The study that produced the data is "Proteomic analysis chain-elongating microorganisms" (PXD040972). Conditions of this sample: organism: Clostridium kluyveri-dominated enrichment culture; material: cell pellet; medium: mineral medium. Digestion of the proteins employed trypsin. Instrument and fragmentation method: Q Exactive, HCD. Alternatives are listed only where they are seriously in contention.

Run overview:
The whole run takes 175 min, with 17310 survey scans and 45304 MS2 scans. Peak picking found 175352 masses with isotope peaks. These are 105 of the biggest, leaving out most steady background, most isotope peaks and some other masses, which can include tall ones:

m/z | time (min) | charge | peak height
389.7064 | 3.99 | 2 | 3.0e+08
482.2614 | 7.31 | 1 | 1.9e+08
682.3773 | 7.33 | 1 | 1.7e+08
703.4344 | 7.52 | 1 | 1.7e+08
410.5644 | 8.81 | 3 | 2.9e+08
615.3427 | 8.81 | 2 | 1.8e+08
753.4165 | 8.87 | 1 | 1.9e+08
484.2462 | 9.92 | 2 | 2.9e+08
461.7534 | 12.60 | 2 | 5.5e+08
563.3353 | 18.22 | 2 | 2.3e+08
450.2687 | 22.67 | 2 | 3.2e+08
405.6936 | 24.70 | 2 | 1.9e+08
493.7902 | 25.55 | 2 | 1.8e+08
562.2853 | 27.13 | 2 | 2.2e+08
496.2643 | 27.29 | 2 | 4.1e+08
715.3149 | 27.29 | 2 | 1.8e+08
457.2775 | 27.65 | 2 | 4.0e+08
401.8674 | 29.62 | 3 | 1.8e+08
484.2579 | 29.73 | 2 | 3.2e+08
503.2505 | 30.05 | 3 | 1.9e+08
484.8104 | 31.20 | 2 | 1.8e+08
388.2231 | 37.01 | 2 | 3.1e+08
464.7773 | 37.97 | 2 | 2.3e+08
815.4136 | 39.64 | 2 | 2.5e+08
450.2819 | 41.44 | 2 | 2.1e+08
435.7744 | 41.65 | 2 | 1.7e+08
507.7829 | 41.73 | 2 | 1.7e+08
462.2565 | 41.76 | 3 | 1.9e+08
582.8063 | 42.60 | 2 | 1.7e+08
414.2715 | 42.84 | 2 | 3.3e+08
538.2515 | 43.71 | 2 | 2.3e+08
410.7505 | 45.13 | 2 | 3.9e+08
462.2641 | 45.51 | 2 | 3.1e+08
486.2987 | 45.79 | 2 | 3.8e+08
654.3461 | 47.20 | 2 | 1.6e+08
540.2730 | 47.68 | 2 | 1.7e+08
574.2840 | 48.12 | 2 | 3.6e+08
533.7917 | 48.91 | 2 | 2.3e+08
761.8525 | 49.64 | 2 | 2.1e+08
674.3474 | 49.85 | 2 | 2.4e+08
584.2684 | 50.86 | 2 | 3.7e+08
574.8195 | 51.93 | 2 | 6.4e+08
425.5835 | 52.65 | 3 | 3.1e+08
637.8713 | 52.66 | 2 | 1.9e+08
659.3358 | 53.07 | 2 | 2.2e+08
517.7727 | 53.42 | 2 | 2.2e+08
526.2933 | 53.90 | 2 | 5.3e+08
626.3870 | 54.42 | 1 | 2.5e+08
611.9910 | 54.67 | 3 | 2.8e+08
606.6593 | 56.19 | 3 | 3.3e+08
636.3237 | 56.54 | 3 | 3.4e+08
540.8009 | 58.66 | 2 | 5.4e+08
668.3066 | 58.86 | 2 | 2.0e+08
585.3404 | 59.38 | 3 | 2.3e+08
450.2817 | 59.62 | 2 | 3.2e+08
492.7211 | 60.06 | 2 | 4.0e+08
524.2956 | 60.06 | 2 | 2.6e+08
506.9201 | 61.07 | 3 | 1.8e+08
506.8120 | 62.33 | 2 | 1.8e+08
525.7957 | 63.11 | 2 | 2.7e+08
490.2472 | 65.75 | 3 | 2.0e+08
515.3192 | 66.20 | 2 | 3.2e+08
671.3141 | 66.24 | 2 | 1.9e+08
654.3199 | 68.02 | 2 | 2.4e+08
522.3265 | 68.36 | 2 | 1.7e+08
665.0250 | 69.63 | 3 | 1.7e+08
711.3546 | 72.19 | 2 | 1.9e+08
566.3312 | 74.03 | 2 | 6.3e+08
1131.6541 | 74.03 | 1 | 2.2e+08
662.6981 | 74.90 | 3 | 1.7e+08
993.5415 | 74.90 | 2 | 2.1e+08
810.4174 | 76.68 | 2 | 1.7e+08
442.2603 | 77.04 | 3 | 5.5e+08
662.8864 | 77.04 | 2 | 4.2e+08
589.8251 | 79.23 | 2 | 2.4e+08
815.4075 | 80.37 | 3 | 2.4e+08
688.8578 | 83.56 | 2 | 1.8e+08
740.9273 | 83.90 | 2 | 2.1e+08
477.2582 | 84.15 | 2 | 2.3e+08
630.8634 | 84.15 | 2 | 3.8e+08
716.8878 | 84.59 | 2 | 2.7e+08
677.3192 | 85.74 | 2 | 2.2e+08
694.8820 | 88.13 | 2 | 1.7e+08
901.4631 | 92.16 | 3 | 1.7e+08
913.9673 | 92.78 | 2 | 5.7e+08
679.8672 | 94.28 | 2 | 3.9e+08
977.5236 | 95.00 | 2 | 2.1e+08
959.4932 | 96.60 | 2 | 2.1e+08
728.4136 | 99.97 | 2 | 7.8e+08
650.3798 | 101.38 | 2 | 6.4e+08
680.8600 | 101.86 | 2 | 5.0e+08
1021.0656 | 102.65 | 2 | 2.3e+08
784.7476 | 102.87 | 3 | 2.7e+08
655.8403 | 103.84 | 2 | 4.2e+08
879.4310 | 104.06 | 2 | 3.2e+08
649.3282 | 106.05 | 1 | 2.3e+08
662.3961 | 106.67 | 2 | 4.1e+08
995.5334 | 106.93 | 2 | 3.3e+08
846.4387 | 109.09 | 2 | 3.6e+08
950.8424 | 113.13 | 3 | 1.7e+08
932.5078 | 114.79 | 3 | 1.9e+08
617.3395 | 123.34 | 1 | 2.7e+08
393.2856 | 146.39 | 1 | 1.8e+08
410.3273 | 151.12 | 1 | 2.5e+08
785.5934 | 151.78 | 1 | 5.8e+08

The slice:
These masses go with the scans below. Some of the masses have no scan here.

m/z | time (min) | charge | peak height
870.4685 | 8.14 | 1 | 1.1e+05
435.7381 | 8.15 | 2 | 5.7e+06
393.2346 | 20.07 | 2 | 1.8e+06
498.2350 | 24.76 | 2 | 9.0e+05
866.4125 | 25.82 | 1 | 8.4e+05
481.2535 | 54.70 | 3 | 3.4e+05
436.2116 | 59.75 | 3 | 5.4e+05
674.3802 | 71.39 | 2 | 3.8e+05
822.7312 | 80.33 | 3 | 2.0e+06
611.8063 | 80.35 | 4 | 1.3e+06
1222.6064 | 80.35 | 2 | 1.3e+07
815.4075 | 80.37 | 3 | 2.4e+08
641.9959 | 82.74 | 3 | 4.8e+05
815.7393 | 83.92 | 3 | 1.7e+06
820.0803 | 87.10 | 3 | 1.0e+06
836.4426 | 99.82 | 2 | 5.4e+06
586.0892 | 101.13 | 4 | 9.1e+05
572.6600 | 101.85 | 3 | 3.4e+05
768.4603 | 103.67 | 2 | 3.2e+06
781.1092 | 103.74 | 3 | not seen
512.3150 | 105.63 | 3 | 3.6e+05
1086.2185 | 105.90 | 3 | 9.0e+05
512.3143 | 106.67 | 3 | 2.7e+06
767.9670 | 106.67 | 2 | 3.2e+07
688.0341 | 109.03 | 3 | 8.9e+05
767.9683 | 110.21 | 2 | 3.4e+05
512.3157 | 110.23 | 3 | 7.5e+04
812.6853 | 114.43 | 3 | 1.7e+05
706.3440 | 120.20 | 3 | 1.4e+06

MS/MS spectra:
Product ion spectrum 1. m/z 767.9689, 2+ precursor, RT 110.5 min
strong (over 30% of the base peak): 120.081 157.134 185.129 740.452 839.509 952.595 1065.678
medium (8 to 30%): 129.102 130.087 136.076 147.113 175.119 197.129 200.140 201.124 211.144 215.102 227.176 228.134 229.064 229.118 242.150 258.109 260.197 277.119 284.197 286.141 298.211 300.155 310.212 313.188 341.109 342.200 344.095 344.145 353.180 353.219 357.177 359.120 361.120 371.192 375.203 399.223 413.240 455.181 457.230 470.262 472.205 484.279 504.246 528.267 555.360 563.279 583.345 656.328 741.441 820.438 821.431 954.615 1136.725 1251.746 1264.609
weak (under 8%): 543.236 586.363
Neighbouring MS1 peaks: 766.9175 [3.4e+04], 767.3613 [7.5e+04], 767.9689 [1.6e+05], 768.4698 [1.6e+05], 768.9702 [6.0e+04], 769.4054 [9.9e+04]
Ranking: {"ALVDAIIVNAPIAVR": 0.99}
Fragment assignments: 175.119 is y1, 555.360 is y5, 839.509 is y8, 952.595 is y9, 1065.678 is y10, 1136.725 is y11, 1251.746 is y12, 185.129 is b2, 284.197 is b3, 399.223 is b4, 470.262 is b5, 583.345 is b6, 157.134 is a2, 286.141 is int. VDA, 298.211 is int. AII, 300.155 is int. DAI, 353.219 is int. APIA, 413.240 is int. DAII

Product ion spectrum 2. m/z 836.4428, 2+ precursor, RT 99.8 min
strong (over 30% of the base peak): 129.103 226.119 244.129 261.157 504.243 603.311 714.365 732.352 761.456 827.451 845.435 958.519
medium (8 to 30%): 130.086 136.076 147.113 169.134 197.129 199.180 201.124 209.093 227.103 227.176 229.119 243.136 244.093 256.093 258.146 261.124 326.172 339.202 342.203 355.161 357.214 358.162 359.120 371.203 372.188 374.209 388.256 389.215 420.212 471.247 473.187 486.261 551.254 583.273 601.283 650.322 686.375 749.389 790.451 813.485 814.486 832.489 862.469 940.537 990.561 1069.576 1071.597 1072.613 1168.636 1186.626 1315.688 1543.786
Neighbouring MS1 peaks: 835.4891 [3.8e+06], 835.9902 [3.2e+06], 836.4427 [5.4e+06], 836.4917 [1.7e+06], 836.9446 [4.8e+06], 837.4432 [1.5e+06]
Ranking: {"ILDIEDIKIDEPMK": 0.25, "something unlisted": 0.75}
Fragment assignments: 147.113 is y1, 504.243 is y4, 732.352 is y6, 227.176 is b2, 342.203 is b3, 940.537 is b8, 1168.636 is b10, 129.103 is y1-18, 130.086 is y1-17, 261.124 is y2-17, 714.365 is y12-18^2+, 199.180 is a2, 827.451 is p-18^2+, 357.214 is int. DIK, 358.162 is int. DIE, 471.247 is int. LDIE, 473.187 is int. DIED

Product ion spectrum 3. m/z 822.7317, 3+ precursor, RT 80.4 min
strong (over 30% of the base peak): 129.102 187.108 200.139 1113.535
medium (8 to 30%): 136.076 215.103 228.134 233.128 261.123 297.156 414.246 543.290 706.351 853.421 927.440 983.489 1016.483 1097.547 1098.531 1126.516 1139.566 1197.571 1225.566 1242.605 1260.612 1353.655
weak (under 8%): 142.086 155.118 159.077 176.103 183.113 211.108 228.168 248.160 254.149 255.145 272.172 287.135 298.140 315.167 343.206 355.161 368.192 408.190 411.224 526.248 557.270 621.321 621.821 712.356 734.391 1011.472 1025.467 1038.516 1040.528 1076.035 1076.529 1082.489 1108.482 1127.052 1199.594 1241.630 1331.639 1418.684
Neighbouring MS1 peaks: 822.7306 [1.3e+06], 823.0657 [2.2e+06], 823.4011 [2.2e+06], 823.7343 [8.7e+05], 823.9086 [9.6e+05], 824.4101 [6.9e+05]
Ranking: unknown

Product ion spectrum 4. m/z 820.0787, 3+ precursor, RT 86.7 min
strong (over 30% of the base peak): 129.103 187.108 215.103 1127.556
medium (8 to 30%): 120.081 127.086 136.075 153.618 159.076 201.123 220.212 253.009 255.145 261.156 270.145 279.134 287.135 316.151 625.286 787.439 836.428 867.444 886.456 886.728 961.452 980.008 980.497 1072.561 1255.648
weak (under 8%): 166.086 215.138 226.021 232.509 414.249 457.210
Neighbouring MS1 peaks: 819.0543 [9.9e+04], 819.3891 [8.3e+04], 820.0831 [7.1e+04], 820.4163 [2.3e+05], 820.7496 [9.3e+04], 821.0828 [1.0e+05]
Ranking: {"DVTGQSVTTGGTVKPYFYE[Methyl]AAPR": 0.35, "something unlisted": 0.65}
Fragment assignments: 414.249 is y4, 867.444 is y7, 1127.556 is y9, 1255.648 is y10, 886.456 is y16^2+, 215.103 is b2, 316.151 is b3, 255.145 is y2-17, 187.108 is a2, 159.076 is int. TG, 201.123 is int. VT, 287.135 is int. TGQ, 120.081 is imm. F, 136.075 is imm. Y

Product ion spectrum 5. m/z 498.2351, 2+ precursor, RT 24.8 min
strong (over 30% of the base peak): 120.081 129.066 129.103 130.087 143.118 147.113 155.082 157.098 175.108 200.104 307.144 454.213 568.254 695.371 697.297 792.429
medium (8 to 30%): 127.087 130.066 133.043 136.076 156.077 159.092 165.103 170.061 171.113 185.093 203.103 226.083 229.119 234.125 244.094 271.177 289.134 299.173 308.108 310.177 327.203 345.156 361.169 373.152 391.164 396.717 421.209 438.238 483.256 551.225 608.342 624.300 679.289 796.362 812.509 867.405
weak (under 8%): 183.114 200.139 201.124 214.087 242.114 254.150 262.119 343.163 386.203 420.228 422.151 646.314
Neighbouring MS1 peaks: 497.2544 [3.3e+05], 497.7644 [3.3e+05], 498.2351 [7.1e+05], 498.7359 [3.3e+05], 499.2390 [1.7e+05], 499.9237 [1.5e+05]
Ranking: {"GAAVENFC[Carbamidomethyl]K": 0.99}
Fragment assignments: 147.113 is y1, 307.144 is y2, 454.213 is y3, 568.254 is y4, 697.297 is y5, 796.362 is y6, 867.405 is y7, 129.066 is b2, 200.104 is b3, 299.173 is b4, 129.103 is y1-18, 130.087 is y1-17, 289.134 is y2-18, 551.225 is y4-17, 679.289 is y5-18, 271.177 is a4, 143.118 is int. AV-28, 171.113 is int. AV, 201.124 is int. VE-28, 226.083 is int. EN-18, 229.119 is int. VE, 234.125 is int. NF-28, 244.094 is int. EN, 262.119 is int. NF, 308.108 is int. FC[Carbamidomethyl], 343.163 is int. VEN, 373.152 is int. ENF-18, 391.164 is int. ENF, 422.151 is int. NFC[Carbamidomethyl], 120.081 is imm. F, 133.043 is imm. C(cam)

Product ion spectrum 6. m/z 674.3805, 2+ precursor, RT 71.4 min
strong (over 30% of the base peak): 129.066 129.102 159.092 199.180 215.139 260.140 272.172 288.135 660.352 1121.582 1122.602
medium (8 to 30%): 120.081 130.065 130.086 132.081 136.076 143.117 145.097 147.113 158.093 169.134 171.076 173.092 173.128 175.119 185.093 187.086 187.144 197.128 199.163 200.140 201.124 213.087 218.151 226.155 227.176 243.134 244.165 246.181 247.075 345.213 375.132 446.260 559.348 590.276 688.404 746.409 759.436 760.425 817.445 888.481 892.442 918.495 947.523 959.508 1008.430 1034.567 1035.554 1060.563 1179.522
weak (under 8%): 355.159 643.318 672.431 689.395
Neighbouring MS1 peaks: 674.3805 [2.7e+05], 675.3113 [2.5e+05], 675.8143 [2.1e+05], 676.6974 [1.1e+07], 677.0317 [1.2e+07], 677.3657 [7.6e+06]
Ranking: {"LISSGSMLITTPK": 0.99}
Fragment assignments: 147.113 is y1, 244.165 is y2, 345.213 is y3, 446.260 is y4, 559.348 is y5, 672.431 is y6, 947.523 is y9, 1034.567 is y10, 1121.582 is y11, 227.176 is b2, 129.102 is y1-18, 130.086 is y1-17, 226.155 is y2-18, 199.180 is a2

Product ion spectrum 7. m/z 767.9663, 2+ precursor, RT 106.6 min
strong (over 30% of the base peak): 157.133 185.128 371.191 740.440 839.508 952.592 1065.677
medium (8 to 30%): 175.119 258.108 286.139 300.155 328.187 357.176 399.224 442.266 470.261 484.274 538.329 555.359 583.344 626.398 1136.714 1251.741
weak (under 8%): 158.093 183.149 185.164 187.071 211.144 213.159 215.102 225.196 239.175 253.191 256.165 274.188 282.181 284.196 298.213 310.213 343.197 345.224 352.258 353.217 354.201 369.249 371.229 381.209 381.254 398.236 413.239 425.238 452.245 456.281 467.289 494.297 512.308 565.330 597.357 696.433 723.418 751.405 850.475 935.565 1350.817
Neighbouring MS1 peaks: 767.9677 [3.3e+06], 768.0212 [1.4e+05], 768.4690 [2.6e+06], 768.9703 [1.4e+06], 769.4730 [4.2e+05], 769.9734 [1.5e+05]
The same precursor as scan 1, but 4 min earlier. Recurring here: that scan's b6, y1, y5, y8, y9, y10, y11 and y12.
Ranking: {"ALVDAIIVNAPIAVR": 0.99}
Fragment assignments: 175.119 is y1, 274.188 is y2, 345.224 is y3, 555.359 is y5, 626.398 is y6, 740.440 is y7, 839.508 is y8, 952.592 is y9, 1065.677 is y10, 1136.714 is y11, 1251.741 is y12, 1350.817 is y13, 185.128 is b2, 284.196 is b3, 399.224 is b4, 470.261 is b5, 583.344 is b6, 696.433 is b7, 158.093 is y1-17, 538.329 is y5-17, 723.418 is y7-17, 935.565 is y9-17, 381.209 is b4-18, 452.245 is b5-18, 565.330 is b6-18, 157.133 is a2, 371.229 is a4, 442.266 is a5, 183.149 is int. PI-28, 185.164 is int. LV-28, 187.071 is int. DA, 211.144 is int. PI, 213.159 is int. LV, 215.102 is int. VD, 282.181 is int. API, 286.139 is int. VDA, 298.213 is int. AII, 300.155 is int. DAI, 328.187 is int. LVD, 353.217 is int. APIA, 413.239 is int. DAII

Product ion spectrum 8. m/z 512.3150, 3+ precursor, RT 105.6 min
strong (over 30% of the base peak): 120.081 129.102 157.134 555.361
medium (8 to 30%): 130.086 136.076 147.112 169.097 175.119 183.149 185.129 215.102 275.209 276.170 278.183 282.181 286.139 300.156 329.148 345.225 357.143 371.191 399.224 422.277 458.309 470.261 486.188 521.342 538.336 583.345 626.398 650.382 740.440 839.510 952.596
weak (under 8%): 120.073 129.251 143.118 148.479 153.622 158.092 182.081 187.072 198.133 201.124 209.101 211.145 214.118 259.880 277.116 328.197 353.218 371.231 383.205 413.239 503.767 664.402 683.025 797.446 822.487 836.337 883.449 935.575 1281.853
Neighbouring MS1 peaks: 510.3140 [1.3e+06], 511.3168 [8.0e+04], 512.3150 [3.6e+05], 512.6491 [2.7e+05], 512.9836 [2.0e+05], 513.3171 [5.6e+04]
Same neutral mass as scan 1, at another charge, but 5 min earlier. Recurring here: scan 1's b2, b4, b5, b6, y1, y5, y8 and y9.
Ranking: {"ALVDAIIVNAPIAVR": 0.98}
Fragment assignments: 175.119 is y1, 345.225 is y3, 458.309 is y4, 555.361 is y5, 278.183 is y5^2+, 626.398 is y6, 740.440 is y7, 839.510 is y8, 952.596 is y9, 185.129 is b2, 399.224 is b4, 470.261 is b5, 583.345 is b6, 158.092 is y1-17, 328.197 is y3-17, 538.336 is y5-17, 822.487 is y8-17, 935.575 is y9-17, 157.134 is a2, 371.231 is a4, 169.097 is int. AP, 183.149 is int. PI-28, 187.072 is int. DA, 211.145 is int. PI, 214.118 is int. VN, 215.102 is int. VD, 282.181 is int. API, 286.139 is int. VDA, 300.156 is int. DAI, 353.218 is int. APIA, 413.239 is int. DAII

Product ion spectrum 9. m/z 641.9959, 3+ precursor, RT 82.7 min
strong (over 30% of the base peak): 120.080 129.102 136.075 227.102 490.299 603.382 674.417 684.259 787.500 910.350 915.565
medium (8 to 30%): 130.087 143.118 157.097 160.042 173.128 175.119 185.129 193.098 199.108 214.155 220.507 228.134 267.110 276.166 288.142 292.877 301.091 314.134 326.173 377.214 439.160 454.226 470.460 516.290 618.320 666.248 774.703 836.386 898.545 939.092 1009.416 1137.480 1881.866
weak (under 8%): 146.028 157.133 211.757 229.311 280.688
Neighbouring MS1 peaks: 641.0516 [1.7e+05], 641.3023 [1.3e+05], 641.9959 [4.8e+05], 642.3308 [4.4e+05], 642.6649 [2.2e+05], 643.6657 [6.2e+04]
Ranking: {"HEGDTGSPEVQIALLTTR": 0.99}
Fragment assignments: 175.119 is y1, 276.166 is y2, 377.214 is y3, 490.299 is y4, 603.382 is y5, 674.417 is y6, 787.500 is y7, 915.565 is y8, 267.110 is b2, 439.160 is b4, 684.259 is b7, 910.350 is b9, 1009.416 is b10, 1137.480 is b11, 898.545 is y8-17, 666.248 is b7-18, 157.133 is int. IA-28, 185.129 is int. IA, 199.108 is int. PE-28, 227.102 is int. PE, 228.134 is int. VQ, 314.134 is int. SPE, 326.173 is int. PEV, 454.226 is int. PEVQ

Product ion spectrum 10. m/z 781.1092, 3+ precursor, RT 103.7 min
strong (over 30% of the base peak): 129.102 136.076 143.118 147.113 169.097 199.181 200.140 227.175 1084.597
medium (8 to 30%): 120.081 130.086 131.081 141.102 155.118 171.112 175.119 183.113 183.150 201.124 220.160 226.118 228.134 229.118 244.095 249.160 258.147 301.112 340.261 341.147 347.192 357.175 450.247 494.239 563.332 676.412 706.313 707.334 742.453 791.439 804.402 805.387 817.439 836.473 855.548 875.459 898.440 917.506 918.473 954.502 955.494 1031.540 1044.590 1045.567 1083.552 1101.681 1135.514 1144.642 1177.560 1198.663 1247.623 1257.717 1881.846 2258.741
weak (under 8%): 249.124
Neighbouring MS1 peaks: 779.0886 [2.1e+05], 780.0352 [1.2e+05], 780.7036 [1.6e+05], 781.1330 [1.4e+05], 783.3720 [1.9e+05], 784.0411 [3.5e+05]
Ranking: {"LLLPN[Deamidated]VHEQVIPAVNEATGVVK": 0.85, "something unlisted": 0.15}
Fragment assignments: 147.113 is y1, 817.439 is y8, 1084.597 is y11, 227.175 is b2, 340.261 is b3, 917.506 is b8, 1045.567 is b9, 1144.642 is b10, 1257.717 is b11, 129.102 is y1-18, 130.086 is y1-17, 199.181 is a2, 357.175 is int. EQV, 494.239 is int. VHEQ, 706.313 is int. PN[Deamidated]VHEQ

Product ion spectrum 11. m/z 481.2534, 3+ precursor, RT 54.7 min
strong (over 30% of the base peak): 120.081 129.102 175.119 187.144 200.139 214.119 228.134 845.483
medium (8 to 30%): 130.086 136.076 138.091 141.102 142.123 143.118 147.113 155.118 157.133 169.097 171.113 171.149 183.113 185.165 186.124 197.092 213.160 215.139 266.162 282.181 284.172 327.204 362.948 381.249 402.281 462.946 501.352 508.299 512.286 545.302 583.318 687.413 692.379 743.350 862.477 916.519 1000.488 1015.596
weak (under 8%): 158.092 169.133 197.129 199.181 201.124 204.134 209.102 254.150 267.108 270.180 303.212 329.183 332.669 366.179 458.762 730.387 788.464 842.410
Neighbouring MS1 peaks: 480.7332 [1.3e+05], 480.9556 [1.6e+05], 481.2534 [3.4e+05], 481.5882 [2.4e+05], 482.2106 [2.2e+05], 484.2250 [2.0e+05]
Ranking: {"TINLGTVC[Carbamidomethyl]AVEHK": 0.99}
Fragment assignments: 147.113 is y1, 284.172 is y2, 512.286 is y4, 583.318 is y5, 743.350 is y6, 842.410 is y7, 1000.488 is y9, 215.139 is b2, 329.183 is b3, 129.102 is y1-18, 130.086 is y1-17, 266.162 is y2-18, 197.129 is b2-18, 187.144 is a2, 366.179 is int. VEH

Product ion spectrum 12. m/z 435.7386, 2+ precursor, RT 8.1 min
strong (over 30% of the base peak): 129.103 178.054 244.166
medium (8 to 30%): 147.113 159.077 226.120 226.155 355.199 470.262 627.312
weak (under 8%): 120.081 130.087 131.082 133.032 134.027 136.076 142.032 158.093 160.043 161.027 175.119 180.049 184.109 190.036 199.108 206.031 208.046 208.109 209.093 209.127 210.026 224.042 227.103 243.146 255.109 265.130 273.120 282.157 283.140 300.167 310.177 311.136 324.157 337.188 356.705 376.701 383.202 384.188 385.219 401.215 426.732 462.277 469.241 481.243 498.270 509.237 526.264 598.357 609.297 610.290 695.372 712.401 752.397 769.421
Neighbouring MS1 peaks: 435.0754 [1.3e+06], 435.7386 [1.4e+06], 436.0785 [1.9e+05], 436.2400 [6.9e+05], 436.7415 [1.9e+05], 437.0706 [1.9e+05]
Ranking: {"TGNKPEPK": 0.99}
Fragment assignments: 147.113 is y1, 244.166 is y2, 470.262 is y4, 598.357 is y5, 712.401 is y6, 356.705 is y6^2+, 769.421 is y7, 385.219 is y7^2+, 159.077 is b2, 273.120 is b3, 401.215 is b4, 498.270 is b5, 627.312 is b6, 129.103 is y1-18, 130.087 is y1-17, 226.155 is y2-18, 355.199 is y3-18, 695.372 is y6-17, 752.397 is y7-17, 376.701 is y7-17^2+, 255.109 is b3-18, 383.202 is b4-18, 384.188 is b4-17, 481.243 is b5-17, 609.297 is b6-18, 610.290 is b6-17, 131.082 is a2, 426.732 is p-18^2+, 199.108 is int. PE-28, 209.093 is int. PE-18, 227.103 is int. PE, 243.146 is int. NK, 300.167 is int. GNK, 324.157 is int. PEP, 469.241 is int. NKPE

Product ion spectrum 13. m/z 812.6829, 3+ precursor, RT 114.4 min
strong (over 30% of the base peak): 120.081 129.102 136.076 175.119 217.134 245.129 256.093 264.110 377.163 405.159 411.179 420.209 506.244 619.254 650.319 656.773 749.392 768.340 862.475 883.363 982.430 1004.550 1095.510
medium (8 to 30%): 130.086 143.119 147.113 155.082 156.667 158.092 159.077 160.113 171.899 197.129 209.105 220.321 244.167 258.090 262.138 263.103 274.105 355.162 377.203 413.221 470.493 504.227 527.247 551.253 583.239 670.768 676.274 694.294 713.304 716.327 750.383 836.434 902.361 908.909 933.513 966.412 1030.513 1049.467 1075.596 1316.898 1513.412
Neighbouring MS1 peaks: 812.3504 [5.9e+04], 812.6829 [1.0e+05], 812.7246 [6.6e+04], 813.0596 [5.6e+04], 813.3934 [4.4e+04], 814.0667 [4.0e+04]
Ranking: no confident match

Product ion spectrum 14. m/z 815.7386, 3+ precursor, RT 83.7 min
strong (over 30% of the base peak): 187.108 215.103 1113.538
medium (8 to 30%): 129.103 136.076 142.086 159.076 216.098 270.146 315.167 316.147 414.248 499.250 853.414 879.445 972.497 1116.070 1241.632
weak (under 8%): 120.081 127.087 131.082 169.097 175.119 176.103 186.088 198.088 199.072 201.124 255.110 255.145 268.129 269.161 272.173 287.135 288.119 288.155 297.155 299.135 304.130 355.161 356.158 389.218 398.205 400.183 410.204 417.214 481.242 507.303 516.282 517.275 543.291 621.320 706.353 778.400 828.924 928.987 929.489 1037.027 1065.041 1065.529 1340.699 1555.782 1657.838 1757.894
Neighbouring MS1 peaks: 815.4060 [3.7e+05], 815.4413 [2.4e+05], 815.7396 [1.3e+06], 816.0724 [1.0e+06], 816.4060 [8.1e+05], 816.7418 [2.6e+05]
Ranking: {"DVTGQSVTTGGTVKPYFYEAAPR with an M+1 precursor": 0.55, "DVTGQ[Deamidated]SVTTGGTVKPYFYEAAPR": 0.35}
Deamidation and a 13C precursor both add about 1 Da.
Fragment assignments, assuming the first: 175.119 is y1, 272.173 is y2, 414.248 is y4, 543.291 is y5, 706.353 is y6, 853.414 is y7, 1113.538 is y9, 1241.632 is y10, 621.320 is y10^2+, 1340.699 is y11, 1555.782 is y14, 778.400 is y14^2+, 828.924 is y15^2+, 1757.894 is y16, 879.445 is y16^2+, 928.987 is y17^2+, 972.497 is y18^2+, 1065.041 is y20^2+, 215.103 is b2, 316.147 is b3, 255.145 is y2-17, 355.161 is b4-18, 187.108 is a2, 288.155 is a3, 131.082 is int. TG-28, 159.076 is int. TG, 169.097 is int. AP, 186.088 is int. GQ, 198.088 is int. QS-18, 201.124 is int. VT, 216.098 is int. QS, 287.135 is int. TGQ, 297.155 is int. QSV-18, 315.167 is int. QSV, 389.218 is int. KPY, 120.081 is imm. F, 136.076 is imm. Y, 929.489 is y17^2+ M+1

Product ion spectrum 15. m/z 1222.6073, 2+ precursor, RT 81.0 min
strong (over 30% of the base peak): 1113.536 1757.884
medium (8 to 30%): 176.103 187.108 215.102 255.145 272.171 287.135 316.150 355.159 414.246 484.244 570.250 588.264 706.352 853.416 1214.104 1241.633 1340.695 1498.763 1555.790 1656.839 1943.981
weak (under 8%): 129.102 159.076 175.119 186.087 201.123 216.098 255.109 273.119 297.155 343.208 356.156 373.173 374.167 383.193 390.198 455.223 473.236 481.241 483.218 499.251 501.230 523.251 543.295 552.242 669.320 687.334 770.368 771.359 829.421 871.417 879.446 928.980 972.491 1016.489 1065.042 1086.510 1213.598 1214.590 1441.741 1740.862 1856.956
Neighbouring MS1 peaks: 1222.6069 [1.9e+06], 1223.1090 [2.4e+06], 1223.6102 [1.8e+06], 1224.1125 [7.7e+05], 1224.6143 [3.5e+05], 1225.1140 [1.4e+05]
Ranking: {"DVTGQSVTTGGTVKPYFYEAAPR": 0.99}
Fragment assignments: 175.119 is y1, 272.171 is y2, 343.208 is y3, 414.246 is y4, 706.352 is y6, 853.416 is y7, 1016.489 is y8, 1113.536 is y9, 1241.633 is y10, 1340.695 is y11, 1441.741 is y12, 1498.763 is y13, 1555.790 is y14, 1656.839 is y15, 1757.884 is y16, 879.446 is y16^2+, 1856.956 is y17, 928.980 is y17^2+, 1943.981 is y18, 972.491 is y18^2+, 1065.042 is y20^2+, 215.102 is b2, 316.150 is b3, 373.173 is b4, 501.230 is b5, 588.264 is b6, 687.334 is b7, 255.145 is y2-17, 1740.862 is y16-17, 355.159 is b4-18, 483.218 is b5-18, 570.250 is b6-18, 669.320 is b7-18, 770.368 is b8-18, 771.359 is b8-17, 871.417 is b9-18, 1086.510 is b12-18, 187.108 is a2, 473.236 is a5, 1213.598 is p-18^2+, 1214.104 is p-17^2+, 159.076 is int. TG, 186.087 is int. GQ, 201.123 is int. VT, 216.098 is int. QS, 255.109 is int. GQS-18, 273.119 is int. GQS, 287.135 is int. TGQ, 374.167 is int. TGQS

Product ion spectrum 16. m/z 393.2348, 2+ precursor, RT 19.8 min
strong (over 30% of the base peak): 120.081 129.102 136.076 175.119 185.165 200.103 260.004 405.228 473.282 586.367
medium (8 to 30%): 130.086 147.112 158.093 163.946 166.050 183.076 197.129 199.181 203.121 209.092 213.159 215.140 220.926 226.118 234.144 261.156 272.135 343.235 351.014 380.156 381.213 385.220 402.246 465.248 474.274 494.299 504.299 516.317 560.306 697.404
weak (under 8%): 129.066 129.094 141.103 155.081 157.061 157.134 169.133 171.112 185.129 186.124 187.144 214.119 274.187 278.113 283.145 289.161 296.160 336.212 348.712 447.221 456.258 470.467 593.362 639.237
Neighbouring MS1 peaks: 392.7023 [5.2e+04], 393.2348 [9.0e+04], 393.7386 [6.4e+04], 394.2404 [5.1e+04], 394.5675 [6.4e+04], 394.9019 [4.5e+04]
Ranking: {"AQLALNR": 0.90}
Fragment assignments: 175.119 is y1, 289.161 is y2, 402.246 is y3, 473.282 is y4, 586.367 is y5, 200.103 is b2, 158.093 is y1-17, 272.135 is y2-17, 385.220 is y3-17, 456.258 is y4-17, 697.404 is y6-17, 183.076 is b2-17, 296.160 is b3-17

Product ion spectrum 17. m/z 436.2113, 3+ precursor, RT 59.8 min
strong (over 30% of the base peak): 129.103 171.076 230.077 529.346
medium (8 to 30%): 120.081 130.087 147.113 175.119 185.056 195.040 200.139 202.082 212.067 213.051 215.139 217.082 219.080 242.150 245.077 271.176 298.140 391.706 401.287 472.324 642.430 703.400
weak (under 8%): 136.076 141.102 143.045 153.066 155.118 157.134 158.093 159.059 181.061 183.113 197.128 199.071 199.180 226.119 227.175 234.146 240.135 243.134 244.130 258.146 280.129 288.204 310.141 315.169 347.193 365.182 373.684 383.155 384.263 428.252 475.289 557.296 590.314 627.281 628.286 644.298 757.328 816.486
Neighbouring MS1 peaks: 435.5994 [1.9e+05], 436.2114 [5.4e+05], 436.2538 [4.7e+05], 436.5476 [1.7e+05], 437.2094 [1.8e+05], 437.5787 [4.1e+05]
Ranking: {"DMDEILDKAEK": 0.90}
Fragment assignments: 147.113 is y1, 347.193 is y3, 475.289 is y4, 590.314 is y5, 703.400 is y6, 816.486 is y7, 129.103 is y1-18, 130.087 is y1-17, 258.146 is y2-18, 219.080 is a2

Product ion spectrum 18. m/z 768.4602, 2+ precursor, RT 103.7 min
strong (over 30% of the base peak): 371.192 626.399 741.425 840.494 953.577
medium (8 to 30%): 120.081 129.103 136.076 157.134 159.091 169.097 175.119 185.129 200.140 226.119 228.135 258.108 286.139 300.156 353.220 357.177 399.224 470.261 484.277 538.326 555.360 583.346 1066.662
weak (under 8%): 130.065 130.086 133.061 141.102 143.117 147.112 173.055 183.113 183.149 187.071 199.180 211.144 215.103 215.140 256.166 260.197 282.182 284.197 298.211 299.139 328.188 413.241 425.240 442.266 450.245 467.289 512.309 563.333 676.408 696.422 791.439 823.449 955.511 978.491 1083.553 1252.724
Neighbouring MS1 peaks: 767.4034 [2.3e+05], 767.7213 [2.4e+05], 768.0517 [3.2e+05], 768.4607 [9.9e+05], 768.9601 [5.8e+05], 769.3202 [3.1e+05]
Compared with scan 1, this peptide measures about 0.98 Da heavier. Recurring here: scan 1's b2, b3, b4, b5, b6, y1 and y5. Shifted by that mass: scan 1's y8 to 840.494, y9 to 953.577, y10 to 1066.662, y12 to 1252.724.
Ranking: {"ALVDAIIVN[Deamidated]APIAVR": 0.99}
Fragment assignments: 175.119 is y1, 555.360 is y5, 626.399 is y6, 741.425 is y7, 840.494 is y8, 953.577 is y9, 1066.662 is y10, 1252.724 is y12, 185.129 is b2, 284.197 is b3, 399.224 is b4, 470.261 is b5, 583.346 is b6, 157.134 is a2, 442.266 is a5, 141.102 is int. AP-28, 169.097 is int. AP, 183.149 is int. PI-28, 187.071 is int. DA, 211.144 is int. PI, 215.103 is int. VD, 282.182 is int. API, 286.139 is int. VDA, 298.211 is int. AII, 300.156 is int. DAI, 328.188 is int. LVD, 353.220 is int. APIA, 413.241 is int. DAII

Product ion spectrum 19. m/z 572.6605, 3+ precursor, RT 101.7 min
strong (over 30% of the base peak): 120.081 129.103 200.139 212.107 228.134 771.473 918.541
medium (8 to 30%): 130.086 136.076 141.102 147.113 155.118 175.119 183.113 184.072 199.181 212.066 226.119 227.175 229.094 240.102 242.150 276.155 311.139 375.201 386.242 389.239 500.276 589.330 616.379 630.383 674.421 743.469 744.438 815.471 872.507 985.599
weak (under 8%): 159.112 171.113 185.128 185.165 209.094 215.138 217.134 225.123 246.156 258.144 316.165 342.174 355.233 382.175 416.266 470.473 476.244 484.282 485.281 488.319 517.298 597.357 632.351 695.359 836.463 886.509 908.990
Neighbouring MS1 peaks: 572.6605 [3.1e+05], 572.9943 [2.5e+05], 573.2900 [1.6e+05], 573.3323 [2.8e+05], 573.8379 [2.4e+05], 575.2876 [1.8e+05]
Ranking: {"NNIFNKLEILQIEK": 0.99}
Fragment assignments: 147.113 is y1, 276.155 is y2, 389.239 is y3, 517.298 is y4, 630.383 is y5, 743.469 is y6, 872.507 is y7, 985.599 is y8, 744.438 is y12^2+, 229.094 is b2, 342.174 is b3, 129.103 is y1-18, 130.086 is y1-17, 258.144 is y2-18, 500.276 is y4-17, 212.066 is b2-17, 355.233 is int. ILQ, 375.201 is int. NIF, 120.081 is imm. F

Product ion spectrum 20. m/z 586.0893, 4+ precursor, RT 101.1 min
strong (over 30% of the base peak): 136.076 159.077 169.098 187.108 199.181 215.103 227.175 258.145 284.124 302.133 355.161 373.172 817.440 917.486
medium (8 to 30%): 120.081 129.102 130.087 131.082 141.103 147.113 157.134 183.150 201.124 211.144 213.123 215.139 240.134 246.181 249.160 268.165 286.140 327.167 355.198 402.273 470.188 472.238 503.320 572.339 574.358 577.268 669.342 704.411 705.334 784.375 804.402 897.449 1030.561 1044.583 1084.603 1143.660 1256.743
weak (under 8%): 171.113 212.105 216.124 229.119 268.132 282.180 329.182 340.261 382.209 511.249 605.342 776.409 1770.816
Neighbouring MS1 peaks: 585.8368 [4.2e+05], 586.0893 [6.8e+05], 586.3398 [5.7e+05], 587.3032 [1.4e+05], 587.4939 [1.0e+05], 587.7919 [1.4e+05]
Ranking: {"LLLPNVHEQVIPAVNEATGVVK with an M+1 precursor": 0.99}
Fragment assignments: 147.113 is y1, 246.181 is y2, 402.273 is y4, 503.320 is y5, 574.358 is y6, 817.440 is y8, 1084.603 is y11, 227.175 is b2, 340.261 is b3, 1044.583 is b9, 1143.660 is b10, 572.339 is b10^2+, 1256.743 is b11, 129.102 is y1-18, 130.087 is y1-17, 704.411 is b13-17^2+, 199.181 is a2, 240.134 is int. TGV-18, 258.145 is int. TGV, 268.165 is int. PAV, 282.180 is int. IPA, 284.124 is int. EAT-18, 302.133 is int. EAT, 329.182 is int. ATGV, 382.209 is int. PAVN, 511.249 is int. PAVNE, 705.334 is int. PNVHEQ

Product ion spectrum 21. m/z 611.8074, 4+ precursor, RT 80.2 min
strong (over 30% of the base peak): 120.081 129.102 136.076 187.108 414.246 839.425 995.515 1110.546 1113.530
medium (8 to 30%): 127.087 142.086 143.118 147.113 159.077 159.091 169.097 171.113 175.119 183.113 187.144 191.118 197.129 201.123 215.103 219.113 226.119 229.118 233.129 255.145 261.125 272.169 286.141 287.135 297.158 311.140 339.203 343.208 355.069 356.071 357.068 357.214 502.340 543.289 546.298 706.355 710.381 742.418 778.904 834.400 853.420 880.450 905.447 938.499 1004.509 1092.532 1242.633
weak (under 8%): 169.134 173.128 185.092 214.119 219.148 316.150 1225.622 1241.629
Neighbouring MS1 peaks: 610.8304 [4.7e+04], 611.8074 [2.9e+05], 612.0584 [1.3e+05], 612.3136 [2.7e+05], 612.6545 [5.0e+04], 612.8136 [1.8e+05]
The same neutral mass as scan 15, at another charge. Shared peaks include that scan's y1, y2, y3, y4, y6, y7, y9 and y10.
Ranking: {"DVTGQSVTTGGTVKPYFYEAAPR": 0.99}
Fragment assignments: 175.119 is y1, 272.169 is y2, 343.208 is y3, 414.246 is y4, 543.289 is y5, 706.355 is y6, 853.420 is y7, 1113.530 is y9, 1241.629 is y10, 215.103 is b2, 316.150 is b3, 255.145 is y2-17, 187.108 is a2, 287.135 is int. TGQ, 120.081 is imm. F, 136.076 is imm. Y, 1242.633 is y10 M+1

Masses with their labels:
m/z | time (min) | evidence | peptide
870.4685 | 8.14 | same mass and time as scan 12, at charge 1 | TGNKPEPK
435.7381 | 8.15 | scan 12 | TGNKPEPK
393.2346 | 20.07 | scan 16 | AQLALNR
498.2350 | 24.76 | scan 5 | GAAVENFC[Carbamidomethyl]K
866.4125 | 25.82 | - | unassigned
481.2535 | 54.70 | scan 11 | TINLGTVC[Carbamidomethyl]AVEHK
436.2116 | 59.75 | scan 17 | DMDEILDKAEK
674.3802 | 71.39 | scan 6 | LISSGSMLITTPK
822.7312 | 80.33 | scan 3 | unassigned
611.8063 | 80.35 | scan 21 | DVTGQSVTTGGTVKPYFYEAAPR
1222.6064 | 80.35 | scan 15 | DVTGQSVTTGGTVKPYFYEAAPR
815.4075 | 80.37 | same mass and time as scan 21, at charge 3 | DVTGQSVTTGGTVKPYFYEAAPR
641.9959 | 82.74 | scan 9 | HEGDTGSPEVQIALLTTR
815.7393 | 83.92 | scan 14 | DVTGQSVTTGGTVKPYFYEAAPR with an M+1 precursor (uncertain)
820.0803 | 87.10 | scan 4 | DVTGQSVTTGGTVKPYFYE[Methyl]AAPR (only a guess)
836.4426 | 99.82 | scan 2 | ILDIEDIKIDEPMK (only a guess)
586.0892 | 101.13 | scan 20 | LLLPNVHEQVIPAVNEATGVVK with an M+1 precursor
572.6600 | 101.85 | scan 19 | NNIFNKLEILQIEK
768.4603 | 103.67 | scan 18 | ALVDAIIVN[Deamidated]APIAVR
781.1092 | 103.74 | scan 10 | LLLPN[Deamidated]VHEQVIPAVNEATGVVK
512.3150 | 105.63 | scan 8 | ALVDAIIVNAPIAVR
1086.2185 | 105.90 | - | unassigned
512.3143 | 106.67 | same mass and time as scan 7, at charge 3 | ALVDAIIVNAPIAVR
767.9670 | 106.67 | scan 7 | ALVDAIIVNAPIAVR
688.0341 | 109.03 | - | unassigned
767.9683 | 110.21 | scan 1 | ALVDAIIVNAPIAVR
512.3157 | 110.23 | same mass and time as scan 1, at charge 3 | ALVDAIIVNAPIAVR
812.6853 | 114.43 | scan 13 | unassigned
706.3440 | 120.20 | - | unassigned